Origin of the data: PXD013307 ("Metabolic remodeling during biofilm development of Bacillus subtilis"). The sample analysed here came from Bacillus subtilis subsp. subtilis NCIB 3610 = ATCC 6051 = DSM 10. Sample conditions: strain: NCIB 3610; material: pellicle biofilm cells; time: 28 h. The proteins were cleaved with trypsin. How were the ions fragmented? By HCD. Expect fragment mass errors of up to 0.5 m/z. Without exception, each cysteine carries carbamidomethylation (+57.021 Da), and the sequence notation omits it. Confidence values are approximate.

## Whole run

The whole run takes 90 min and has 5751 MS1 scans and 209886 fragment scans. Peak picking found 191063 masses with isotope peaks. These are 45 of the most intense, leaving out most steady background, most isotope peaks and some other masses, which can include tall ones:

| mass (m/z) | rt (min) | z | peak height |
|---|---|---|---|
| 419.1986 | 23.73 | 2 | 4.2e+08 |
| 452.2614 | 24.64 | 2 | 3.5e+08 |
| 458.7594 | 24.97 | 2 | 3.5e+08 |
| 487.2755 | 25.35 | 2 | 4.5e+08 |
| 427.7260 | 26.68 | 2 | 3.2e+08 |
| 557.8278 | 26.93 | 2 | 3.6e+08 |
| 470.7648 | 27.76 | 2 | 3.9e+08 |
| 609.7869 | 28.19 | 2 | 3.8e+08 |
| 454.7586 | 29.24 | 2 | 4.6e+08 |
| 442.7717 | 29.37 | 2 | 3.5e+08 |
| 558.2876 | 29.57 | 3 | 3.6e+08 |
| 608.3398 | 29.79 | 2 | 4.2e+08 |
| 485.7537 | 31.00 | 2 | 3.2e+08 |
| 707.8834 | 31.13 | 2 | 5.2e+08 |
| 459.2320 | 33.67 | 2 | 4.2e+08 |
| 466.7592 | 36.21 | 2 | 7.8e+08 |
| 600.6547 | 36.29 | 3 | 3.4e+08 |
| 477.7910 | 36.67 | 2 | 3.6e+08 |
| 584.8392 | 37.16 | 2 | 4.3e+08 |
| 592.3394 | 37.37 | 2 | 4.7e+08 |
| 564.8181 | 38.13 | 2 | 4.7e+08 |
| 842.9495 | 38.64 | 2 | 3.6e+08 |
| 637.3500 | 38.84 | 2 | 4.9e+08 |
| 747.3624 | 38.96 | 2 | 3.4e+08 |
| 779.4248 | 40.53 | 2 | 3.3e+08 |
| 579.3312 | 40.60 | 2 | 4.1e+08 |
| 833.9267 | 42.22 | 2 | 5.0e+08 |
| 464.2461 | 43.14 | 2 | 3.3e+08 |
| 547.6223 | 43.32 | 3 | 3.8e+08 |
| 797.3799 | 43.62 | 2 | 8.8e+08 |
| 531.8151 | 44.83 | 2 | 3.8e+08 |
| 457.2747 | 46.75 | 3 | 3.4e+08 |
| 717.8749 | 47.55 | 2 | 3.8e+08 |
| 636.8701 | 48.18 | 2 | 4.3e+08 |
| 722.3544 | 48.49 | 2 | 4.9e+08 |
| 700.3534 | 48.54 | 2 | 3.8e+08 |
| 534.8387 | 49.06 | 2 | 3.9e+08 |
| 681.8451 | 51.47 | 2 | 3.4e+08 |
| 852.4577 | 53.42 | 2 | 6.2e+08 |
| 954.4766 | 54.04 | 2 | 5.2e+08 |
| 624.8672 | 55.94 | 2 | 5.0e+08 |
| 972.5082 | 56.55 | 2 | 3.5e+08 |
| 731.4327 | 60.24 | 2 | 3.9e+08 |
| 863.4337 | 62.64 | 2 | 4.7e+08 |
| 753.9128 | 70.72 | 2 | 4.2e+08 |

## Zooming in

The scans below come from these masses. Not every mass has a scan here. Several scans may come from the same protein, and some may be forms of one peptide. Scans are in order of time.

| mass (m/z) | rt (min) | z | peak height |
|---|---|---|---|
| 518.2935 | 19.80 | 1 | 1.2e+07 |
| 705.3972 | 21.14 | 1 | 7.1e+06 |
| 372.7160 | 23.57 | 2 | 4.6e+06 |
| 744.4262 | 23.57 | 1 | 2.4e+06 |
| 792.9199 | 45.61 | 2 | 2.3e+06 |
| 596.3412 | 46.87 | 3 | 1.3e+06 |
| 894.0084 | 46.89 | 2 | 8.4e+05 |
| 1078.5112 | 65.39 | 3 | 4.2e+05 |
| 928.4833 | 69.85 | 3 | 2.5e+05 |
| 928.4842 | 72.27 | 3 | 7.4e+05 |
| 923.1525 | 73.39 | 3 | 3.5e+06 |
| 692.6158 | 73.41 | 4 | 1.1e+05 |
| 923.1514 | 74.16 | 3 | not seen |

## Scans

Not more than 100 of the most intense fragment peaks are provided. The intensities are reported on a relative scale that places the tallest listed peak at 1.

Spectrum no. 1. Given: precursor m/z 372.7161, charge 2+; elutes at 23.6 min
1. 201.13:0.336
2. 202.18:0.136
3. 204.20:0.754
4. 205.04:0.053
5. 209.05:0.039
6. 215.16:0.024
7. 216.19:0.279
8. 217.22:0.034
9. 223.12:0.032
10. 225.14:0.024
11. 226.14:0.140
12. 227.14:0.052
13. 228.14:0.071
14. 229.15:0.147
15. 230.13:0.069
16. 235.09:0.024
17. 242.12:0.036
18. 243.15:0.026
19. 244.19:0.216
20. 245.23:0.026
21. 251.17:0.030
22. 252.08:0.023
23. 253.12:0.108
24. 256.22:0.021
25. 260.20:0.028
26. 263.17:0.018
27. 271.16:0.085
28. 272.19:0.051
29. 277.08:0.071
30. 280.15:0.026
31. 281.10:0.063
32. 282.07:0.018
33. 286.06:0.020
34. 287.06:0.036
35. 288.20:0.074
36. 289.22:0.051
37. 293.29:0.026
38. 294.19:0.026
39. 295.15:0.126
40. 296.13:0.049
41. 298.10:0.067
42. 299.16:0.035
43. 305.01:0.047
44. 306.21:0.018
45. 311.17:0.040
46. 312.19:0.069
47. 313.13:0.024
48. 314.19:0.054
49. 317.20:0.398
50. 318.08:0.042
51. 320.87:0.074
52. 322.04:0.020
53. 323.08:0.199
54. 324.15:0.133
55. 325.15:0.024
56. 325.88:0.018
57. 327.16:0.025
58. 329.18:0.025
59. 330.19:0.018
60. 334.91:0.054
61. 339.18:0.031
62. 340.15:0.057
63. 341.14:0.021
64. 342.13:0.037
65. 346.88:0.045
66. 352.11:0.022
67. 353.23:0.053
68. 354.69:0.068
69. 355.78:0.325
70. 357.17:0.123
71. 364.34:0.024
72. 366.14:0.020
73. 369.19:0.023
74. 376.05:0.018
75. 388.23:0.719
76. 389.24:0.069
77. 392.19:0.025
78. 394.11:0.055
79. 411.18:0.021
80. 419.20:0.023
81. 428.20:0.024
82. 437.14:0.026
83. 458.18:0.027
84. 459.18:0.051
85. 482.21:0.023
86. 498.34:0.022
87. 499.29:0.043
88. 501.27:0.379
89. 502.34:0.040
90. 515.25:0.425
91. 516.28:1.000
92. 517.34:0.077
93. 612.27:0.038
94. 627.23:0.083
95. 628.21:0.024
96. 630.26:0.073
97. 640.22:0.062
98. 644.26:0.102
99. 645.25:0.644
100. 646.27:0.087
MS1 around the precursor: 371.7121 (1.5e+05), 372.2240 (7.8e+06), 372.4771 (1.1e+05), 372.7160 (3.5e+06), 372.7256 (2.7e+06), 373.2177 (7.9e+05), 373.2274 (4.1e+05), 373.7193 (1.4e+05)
Annotation: y2 = 204.20 | y3 = 317.20 | y4 = 388.23 | y5 = 501.27 | b2 = 244.19 | b3 = 357.17 | b4 = 428.20 | b2-H2O = 226.14 | b3-H2O = 339.18 | b3-NH3 = 340.15 | b4-NH3 = 411.18 | a2 = 216.19 | a3 = 329.18 | y4 13C = 389.24 | y5 13C = 502.34
Possible identities:
  NELAIGK: 95%
Source protein: tRNA threonylcarbamoyladenosine dehydratase (tcdA, O32037)

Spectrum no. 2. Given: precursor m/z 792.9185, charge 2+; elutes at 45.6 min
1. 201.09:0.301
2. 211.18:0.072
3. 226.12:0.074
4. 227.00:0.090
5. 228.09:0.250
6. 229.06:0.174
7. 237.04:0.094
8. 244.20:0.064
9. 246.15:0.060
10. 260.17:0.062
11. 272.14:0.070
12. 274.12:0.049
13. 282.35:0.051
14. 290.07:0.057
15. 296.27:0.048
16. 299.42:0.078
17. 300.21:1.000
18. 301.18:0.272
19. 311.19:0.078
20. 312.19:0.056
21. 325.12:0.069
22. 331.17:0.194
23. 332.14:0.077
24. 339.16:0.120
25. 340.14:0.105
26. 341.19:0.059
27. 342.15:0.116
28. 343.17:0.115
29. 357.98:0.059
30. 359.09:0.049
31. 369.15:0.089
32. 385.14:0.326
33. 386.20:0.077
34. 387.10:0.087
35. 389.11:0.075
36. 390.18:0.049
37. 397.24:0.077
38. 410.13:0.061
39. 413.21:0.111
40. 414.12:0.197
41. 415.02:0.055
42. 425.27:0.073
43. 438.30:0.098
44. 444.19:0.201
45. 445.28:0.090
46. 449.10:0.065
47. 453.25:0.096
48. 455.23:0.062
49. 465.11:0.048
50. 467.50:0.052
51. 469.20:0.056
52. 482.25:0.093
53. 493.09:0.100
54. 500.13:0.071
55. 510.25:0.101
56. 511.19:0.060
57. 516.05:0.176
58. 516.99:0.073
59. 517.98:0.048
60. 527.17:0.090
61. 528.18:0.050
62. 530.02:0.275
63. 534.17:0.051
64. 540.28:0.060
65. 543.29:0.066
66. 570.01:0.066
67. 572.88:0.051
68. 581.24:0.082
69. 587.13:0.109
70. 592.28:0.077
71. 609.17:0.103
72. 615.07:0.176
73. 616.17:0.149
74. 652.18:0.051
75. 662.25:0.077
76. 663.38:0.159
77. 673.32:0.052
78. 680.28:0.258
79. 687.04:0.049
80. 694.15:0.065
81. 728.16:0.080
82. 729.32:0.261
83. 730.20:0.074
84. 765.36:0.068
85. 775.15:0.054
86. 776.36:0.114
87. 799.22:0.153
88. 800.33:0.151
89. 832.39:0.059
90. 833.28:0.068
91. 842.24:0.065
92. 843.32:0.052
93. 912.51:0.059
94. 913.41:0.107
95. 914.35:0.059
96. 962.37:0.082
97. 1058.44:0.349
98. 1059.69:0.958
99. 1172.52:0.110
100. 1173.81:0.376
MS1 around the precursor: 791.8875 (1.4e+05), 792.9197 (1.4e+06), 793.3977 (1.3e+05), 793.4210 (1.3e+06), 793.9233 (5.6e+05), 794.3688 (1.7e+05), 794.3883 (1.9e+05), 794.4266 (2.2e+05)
Annotation: y2 = 260.17 | y3 = 331.17 | y4 = 444.19 | y5 = 543.29 | y7 = 832.39 | y9 = 1058.44 | y9 2+ = 530.02 | y10 = 1172.52 | b3 = 300.21 | b4 = 413.21 | b5 = 527.17 | b8 = 913.41 | b5-NH3 = 510.25 | a3 = 272.14 | a4 = 385.14 | b8 13C = 914.35
Possible identities:
  IADINPECEVIALK: 98%
Source protein: tRNA threonylcarbamoyladenosine dehydratase (tcdA, O32037)

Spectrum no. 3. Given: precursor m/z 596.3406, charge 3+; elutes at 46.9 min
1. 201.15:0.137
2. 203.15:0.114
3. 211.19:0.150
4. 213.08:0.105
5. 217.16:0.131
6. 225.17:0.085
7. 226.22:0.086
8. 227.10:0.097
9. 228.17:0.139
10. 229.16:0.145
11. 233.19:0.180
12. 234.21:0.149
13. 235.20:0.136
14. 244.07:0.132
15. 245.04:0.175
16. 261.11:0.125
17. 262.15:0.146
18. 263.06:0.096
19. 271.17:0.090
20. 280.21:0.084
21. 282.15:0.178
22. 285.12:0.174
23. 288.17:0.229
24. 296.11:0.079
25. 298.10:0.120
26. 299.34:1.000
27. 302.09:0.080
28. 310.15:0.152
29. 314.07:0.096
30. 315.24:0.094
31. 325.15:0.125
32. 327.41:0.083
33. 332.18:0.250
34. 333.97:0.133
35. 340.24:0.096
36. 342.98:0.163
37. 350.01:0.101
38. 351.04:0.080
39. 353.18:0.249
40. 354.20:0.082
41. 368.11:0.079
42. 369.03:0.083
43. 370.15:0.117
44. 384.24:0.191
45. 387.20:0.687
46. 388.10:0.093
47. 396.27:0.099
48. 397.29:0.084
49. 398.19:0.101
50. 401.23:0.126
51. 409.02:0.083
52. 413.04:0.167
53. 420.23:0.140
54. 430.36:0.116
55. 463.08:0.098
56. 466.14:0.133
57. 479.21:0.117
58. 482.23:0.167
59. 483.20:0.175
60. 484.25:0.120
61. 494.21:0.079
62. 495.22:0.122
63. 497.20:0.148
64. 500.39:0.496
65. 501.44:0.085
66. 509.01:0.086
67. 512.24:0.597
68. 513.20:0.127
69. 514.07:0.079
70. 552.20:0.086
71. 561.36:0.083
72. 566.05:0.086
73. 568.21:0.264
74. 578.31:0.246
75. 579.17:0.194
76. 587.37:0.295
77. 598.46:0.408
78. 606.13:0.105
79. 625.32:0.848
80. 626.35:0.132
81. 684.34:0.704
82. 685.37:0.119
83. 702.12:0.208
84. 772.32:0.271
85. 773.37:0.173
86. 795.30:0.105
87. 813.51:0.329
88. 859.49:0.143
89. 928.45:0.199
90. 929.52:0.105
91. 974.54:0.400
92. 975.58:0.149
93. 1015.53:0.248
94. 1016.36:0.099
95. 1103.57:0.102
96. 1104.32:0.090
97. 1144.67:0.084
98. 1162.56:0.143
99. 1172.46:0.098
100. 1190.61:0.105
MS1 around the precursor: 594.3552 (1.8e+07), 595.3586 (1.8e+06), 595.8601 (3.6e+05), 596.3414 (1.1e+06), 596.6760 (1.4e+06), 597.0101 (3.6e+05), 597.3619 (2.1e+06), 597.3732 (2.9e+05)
Annotation: y2 = 288.17 | y3 = 387.20 | y4 = 500.39 | y5 2+ = 299.34 | y6 = 684.34 | y7 = 813.51 | y8 = 928.45 | y9 = 1015.53 | y10 = 1162.56 | b3 = 285.12 | b5 = 512.24 | b6 = 625.32 | b7 = 772.32 | b8 = 859.49 | b8 2+ = 430.36 | b9 = 974.54 | b10 = 1103.57 | b10 2+ = 552.20 | b11 = 1190.61 | y2-NH3 = 271.17 | y3-NH3 = 370.15 | b5-H2O = 494.21 | b5-NH3 = 495.22 | y3 13C = 388.10 | y4 13C = 501.44 | b5 13C = 513.20 | b6 13C = 626.35 | y6 13C = 685.37 | b7 13C = 773.37 | y8 13C = 929.52 | b9 13C = 975.58 | y9 13C = 1016.36
Possible identities:
  KGVQVIFSDESPIVIR: 99%
Source protein: tRNA threonylcarbamoyladenosine dehydratase (tcdA, O32037)

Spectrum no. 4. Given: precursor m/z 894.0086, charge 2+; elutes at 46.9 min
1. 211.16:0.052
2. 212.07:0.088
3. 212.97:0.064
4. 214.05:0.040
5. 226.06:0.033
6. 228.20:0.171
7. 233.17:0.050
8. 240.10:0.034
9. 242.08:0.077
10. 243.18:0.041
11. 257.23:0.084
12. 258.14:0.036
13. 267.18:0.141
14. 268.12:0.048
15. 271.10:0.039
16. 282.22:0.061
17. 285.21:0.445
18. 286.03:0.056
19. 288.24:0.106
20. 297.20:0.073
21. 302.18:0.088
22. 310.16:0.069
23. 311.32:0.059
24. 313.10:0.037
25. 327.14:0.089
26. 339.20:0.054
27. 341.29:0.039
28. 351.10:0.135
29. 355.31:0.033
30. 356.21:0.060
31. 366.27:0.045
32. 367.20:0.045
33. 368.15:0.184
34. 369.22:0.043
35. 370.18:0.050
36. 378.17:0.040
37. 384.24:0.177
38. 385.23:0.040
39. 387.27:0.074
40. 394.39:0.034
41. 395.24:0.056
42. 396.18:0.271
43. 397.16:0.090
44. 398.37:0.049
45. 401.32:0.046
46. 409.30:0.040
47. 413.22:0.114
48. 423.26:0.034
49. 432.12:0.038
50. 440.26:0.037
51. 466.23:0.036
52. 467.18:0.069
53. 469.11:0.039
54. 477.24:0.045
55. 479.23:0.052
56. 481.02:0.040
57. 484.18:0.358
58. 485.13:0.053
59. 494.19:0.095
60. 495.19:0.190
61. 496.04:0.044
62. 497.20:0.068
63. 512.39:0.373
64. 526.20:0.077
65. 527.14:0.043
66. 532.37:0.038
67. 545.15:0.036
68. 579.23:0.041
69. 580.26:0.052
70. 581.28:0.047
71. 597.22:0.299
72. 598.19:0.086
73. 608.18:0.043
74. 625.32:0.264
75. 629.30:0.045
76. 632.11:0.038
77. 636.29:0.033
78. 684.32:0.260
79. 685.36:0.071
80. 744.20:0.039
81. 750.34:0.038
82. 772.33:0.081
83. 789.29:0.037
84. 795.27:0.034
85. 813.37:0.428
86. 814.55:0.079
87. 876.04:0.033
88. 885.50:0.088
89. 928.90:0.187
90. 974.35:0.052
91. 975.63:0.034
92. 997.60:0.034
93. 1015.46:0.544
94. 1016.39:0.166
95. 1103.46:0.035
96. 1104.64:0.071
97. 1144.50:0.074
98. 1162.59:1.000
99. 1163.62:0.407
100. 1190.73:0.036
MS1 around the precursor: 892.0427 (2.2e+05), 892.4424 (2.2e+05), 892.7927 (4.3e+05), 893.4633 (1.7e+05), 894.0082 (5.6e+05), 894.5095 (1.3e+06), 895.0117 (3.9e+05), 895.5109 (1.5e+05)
Same neutral mass as scan 3, at another charge and at about the same time. Shared peaks include that scan's b7, b10, y2, y3, y6, y7, y9 and y10.
Annotation: y2 = 288.24 | y3 = 387.27 | y6 = 684.32 | y7 = 813.37 | y9 = 1015.46 | y10 = 1162.59 | b3 = 285.21 | b4 = 413.22 | b5 = 512.39 | b6 = 625.32 | b7 = 772.33 | b10 = 1103.46 | y2-NH3 = 271.10 | y3-NH3 = 370.18 | y10-H2O = 1144.50 | b3-H2O = 267.18 | b4-H2O = 395.24 | b4-NH3 = 396.18 | b5-H2O = 494.19 | b5-NH3 = 495.19 | a3 = 257.23 | a5 = 484.18 | y5 or a6 = 597.22 | b4-NH3 13C = 397.16 | b5-NH3 13C = 496.04 | y6 13C = 685.36 | y7 13C = 814.55 | y9 13C = 1016.39 | y10 13C = 1163.62
Possible identities:
  KGVQVIFSDESPIVIR: 98%
Source protein: tRNA threonylcarbamoyladenosine dehydratase (tcdA, O32037)

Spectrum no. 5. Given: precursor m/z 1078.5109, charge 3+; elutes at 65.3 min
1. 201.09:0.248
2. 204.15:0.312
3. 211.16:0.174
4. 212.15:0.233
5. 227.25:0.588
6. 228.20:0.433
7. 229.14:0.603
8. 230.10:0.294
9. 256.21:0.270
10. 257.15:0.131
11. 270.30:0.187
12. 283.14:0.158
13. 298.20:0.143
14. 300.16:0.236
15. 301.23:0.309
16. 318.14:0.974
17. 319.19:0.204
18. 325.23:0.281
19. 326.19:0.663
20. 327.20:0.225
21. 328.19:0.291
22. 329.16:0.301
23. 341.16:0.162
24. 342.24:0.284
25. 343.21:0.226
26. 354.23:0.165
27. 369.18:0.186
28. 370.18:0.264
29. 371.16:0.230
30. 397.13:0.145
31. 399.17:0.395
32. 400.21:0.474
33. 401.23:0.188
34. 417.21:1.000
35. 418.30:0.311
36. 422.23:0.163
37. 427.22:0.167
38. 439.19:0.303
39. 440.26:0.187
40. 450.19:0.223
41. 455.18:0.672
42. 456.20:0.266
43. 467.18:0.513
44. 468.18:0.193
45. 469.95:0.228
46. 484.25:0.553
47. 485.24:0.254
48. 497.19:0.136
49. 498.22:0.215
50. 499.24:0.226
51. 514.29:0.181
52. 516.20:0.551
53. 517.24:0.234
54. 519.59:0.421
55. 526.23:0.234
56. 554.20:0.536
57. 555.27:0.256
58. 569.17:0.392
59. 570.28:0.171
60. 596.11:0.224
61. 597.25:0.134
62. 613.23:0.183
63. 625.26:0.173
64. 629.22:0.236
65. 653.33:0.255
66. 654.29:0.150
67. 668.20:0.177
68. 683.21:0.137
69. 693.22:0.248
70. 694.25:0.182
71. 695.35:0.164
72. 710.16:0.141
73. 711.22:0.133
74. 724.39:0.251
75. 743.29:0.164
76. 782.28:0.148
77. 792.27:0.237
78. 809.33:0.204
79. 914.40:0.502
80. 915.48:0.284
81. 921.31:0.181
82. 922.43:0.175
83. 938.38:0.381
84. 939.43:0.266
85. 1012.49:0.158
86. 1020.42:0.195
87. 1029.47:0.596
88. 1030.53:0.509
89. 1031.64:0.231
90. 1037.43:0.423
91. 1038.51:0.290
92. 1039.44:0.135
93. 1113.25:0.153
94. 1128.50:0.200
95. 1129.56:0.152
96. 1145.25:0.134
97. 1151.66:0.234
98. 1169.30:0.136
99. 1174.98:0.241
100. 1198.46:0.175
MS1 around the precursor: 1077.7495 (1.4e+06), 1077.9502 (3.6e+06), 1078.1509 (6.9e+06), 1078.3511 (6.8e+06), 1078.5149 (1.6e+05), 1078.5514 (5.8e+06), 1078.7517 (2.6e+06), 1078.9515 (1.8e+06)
Annotation: nothing assigned
Possible identities: unknown

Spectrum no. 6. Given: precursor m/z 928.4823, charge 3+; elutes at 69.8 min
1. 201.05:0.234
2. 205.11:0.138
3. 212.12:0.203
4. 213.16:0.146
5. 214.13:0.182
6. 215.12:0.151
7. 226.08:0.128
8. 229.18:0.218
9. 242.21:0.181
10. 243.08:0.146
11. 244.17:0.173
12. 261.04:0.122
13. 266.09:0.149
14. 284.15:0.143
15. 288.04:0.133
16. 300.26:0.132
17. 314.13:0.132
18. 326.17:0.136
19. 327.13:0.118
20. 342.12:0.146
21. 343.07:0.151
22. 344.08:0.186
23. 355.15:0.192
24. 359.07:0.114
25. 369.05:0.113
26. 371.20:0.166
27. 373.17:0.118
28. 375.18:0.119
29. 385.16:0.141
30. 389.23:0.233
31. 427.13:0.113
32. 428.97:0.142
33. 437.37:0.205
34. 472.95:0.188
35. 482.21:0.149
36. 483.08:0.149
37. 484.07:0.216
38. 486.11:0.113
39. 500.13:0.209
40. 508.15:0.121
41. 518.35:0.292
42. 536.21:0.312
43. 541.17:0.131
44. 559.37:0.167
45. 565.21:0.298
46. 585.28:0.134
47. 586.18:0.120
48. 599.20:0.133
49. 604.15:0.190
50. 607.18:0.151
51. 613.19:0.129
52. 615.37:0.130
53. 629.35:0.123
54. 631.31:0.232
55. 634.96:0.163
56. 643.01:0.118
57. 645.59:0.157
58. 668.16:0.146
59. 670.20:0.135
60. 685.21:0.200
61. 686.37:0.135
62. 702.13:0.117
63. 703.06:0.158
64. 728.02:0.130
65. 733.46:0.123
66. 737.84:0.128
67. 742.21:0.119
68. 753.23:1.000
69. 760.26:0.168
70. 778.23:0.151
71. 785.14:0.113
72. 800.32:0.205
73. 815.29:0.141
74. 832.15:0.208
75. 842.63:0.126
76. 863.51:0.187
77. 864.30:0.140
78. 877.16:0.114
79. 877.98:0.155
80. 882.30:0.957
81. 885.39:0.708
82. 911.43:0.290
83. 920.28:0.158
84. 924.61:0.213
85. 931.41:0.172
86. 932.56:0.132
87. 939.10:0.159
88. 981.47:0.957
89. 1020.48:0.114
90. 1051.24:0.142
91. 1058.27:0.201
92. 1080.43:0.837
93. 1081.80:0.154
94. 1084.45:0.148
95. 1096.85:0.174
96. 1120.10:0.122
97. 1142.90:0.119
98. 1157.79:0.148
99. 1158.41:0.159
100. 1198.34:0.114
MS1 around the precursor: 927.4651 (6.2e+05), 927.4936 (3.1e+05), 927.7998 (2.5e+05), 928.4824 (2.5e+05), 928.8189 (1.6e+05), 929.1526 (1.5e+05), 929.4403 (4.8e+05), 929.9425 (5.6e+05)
Annotation: y3 = 373.17 | y10 = 1084.45 | b2 = 229.18 | b3 = 326.17 | b5 = 500.13 | b7 = 685.21 | b8 = 832.15 | b9 = 931.41 | a2 = 201.05 | b9 13C = 932.56
Possible identities:
  MPPSSNAFVPSVAGLIMGGHVVM[+15.9949]DLLK: 85%
  MPPSSNAFVPSVAGLIM[+15.9949]GGHVVMDLLK: 5%
Source protein: tRNA threonylcarbamoyladenosine dehydratase (tcdA, O32037)

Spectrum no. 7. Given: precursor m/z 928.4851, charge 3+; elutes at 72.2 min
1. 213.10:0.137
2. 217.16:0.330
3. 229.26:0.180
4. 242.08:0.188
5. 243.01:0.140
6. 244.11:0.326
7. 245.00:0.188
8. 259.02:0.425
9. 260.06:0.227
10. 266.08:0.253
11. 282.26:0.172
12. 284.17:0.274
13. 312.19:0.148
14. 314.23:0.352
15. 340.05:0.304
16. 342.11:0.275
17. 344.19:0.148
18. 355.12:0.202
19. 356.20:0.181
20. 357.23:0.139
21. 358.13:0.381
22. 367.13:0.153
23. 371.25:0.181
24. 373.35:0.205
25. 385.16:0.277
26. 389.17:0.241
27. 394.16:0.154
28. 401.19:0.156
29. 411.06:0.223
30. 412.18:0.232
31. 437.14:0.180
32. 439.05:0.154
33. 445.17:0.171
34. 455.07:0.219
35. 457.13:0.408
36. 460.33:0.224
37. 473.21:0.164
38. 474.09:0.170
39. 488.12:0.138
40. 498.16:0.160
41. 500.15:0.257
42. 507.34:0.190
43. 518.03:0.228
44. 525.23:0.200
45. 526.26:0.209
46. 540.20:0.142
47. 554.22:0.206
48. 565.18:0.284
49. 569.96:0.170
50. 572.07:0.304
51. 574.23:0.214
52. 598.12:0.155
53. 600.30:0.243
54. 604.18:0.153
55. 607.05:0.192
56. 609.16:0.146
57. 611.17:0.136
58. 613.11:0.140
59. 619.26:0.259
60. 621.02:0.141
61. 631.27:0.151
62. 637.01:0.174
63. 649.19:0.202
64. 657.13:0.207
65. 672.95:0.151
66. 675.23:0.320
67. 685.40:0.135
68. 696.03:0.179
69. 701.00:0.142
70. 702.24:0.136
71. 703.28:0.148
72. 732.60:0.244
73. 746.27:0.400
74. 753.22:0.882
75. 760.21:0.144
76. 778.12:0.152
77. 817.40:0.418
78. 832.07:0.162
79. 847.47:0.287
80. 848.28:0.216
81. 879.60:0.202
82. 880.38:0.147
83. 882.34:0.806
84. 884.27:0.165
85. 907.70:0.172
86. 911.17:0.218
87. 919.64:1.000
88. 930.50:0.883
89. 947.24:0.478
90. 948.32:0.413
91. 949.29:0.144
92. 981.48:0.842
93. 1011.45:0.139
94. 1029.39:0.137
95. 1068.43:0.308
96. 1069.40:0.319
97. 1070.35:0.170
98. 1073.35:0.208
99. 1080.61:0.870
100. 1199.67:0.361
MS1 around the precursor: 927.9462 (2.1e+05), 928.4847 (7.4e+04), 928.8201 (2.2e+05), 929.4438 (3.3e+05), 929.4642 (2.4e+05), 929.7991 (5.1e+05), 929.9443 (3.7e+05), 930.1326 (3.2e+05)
Annotation: y3 = 373.35 | y4 = 488.12 | y5 = 619.26 | y7 = 817.40 | y9 = 1011.45 | y10 = 1068.43 | y11 = 1199.67 | b3 = 342.11 | b9 = 947.24 | y2-H2O = 242.08 | b4-H2O = 411.06 | a2 = 217.16 | a3 = 314.23 | b6-NH3 or y18 3+ = 613.11
Possible identities:
  M[+15.9949]PPSSNAFVPSVAGLIMGGHVVMDLLK: 99%
Source protein: tRNA threonylcarbamoyladenosine dehydratase (tcdA, O32037)

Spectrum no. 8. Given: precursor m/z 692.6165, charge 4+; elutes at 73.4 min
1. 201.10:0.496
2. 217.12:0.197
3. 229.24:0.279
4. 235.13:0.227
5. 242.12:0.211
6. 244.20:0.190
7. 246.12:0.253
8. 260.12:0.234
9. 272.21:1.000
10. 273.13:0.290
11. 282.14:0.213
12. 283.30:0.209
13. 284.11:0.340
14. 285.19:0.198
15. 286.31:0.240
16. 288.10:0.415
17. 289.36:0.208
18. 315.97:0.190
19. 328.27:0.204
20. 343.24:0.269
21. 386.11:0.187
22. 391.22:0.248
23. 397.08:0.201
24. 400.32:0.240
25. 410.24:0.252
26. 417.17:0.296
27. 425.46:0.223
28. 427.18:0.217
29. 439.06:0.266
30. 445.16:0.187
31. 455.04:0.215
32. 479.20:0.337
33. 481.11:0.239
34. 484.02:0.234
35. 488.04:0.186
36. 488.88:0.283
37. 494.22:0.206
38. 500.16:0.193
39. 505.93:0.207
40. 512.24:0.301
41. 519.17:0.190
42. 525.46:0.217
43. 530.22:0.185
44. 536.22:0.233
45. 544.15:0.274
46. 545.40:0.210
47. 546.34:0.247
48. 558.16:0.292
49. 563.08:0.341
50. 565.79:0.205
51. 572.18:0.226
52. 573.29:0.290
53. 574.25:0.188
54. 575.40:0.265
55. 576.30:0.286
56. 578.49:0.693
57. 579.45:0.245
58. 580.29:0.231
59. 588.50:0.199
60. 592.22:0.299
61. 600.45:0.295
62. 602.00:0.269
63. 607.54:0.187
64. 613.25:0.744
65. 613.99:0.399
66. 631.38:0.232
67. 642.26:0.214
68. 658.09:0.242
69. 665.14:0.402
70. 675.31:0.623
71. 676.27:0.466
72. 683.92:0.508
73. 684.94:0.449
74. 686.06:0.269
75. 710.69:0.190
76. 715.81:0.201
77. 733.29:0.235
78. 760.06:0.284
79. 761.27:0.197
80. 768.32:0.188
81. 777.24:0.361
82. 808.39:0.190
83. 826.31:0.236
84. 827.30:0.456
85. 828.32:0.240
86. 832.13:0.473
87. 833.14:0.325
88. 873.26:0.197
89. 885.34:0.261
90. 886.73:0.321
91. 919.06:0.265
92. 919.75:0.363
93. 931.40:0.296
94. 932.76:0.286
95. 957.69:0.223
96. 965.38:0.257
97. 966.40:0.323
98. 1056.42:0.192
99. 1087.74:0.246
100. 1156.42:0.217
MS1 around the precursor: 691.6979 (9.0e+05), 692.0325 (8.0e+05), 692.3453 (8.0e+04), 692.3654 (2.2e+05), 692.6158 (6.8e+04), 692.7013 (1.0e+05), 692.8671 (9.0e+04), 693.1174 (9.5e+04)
Annotation: y2 = 260.12 | y4 = 488.04 | y15 2+ = 777.24 | y16 2+ = 827.30 | y18 2+ = 919.06 | y18 3+ = 613.25 | b5 = 500.16 | b6 = 613.99 | b8 = 832.13 | a2 = 201.10 | b8 13C = 833.14
Possible identities:
  MPPSSNAFVPSVAGLIMGGHVVMDLLK: 99%
Source protein: tRNA threonylcarbamoyladenosine dehydratase (tcdA, O32037)

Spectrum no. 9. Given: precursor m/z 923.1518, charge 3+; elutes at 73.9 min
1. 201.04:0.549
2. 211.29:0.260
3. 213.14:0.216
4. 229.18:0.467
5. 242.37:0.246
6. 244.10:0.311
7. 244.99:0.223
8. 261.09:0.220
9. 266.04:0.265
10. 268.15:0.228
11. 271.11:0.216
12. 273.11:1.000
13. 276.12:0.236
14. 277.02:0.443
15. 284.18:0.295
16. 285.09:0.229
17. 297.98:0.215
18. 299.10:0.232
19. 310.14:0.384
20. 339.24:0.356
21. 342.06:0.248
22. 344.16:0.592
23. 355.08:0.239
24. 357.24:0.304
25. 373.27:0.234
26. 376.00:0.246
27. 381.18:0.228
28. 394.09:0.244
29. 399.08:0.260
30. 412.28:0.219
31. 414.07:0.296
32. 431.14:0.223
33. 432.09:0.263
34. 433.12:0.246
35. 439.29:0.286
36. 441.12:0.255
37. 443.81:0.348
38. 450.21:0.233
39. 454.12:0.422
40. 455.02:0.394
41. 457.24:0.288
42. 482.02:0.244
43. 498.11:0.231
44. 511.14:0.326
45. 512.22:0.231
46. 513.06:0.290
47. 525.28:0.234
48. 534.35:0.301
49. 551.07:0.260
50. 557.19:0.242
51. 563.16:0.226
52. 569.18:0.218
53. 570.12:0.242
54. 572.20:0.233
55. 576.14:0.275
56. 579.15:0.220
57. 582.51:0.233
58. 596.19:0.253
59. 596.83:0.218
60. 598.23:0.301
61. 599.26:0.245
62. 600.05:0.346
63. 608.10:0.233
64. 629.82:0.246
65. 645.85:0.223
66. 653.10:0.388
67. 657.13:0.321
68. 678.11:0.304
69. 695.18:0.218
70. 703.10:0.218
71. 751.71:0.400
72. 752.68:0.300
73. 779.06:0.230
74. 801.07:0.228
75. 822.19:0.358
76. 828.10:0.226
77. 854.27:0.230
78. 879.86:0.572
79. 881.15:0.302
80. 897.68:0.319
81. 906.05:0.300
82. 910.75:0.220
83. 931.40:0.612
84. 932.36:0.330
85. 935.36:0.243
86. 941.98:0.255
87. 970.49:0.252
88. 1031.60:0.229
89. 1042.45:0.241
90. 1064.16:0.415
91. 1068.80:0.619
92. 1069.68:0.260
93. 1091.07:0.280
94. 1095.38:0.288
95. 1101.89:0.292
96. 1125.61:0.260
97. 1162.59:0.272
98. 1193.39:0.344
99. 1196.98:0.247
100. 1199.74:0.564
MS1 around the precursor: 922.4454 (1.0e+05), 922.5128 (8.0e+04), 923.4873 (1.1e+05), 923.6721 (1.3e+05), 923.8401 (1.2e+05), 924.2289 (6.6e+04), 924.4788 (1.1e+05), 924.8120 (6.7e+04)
Compared with scan 6, this peptide measures about 15.99 Da lighter. Shared peaks include scan 6's b2, b9 and y3. Moved by the same mass: scan 6's y10 to 1068.80.
Annotation: y3 = 373.27 | y10 = 1068.80 | y11 = 1199.74 | y12 2+ = 657.13 | y20 2+ = 1042.45 | y26 3+ = 879.86 | b2 = 229.18 | b9 = 931.40 | a2 = 201.04 | b9 13C = 932.36 | y10 13C = 1069.68
Possible identities:
  MPPSSNAFVPSVAGLIMGGHVVMDLLK: 90%
Source protein: tRNA threonylcarbamoyladenosine dehydratase (tcdA, O32037)

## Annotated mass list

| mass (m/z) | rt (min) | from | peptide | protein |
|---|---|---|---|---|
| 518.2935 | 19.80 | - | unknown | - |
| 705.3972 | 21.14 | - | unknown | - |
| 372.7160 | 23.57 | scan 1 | NELAIGK | tcdA |
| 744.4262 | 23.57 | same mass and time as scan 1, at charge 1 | NELAIGK | tcdA |
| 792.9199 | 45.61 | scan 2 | IADINPECEVIALK | tcdA |
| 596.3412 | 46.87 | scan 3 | KGVQVIFSDESPIVIR | tcdA |
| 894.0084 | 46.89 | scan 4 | KGVQVIFSDESPIVIR | tcdA |
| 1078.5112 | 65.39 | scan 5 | unknown | - |
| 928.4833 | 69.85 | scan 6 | MPPSSNAFVPSVAGLIMGGHVVM[+15.9949]DLLK (site uncertain) | tcdA |
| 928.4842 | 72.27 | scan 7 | M[+15.9949]PPSSNAFVPSVAGLIMGGHVVMDLLK | tcdA |
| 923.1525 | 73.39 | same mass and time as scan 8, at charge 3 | MPPSSNAFVPSVAGLIMGGHVVMDLLK | tcdA |
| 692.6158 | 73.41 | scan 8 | MPPSSNAFVPSVAGLIMGGHVVMDLLK | tcdA |
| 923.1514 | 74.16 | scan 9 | MPPSSNAFVPSVAGLIMGGHVVMDLLK | tcdA |

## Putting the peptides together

- Scans 1, 2, 3, 4, 6, 7, 8 and 9: 4 peptides of tRNA threonylcarbamoyladenosine dehydratase (tcdA, O32037). These scans cover residues 8-14, 85-98, 184-199 and 218-244 of its 254 residues.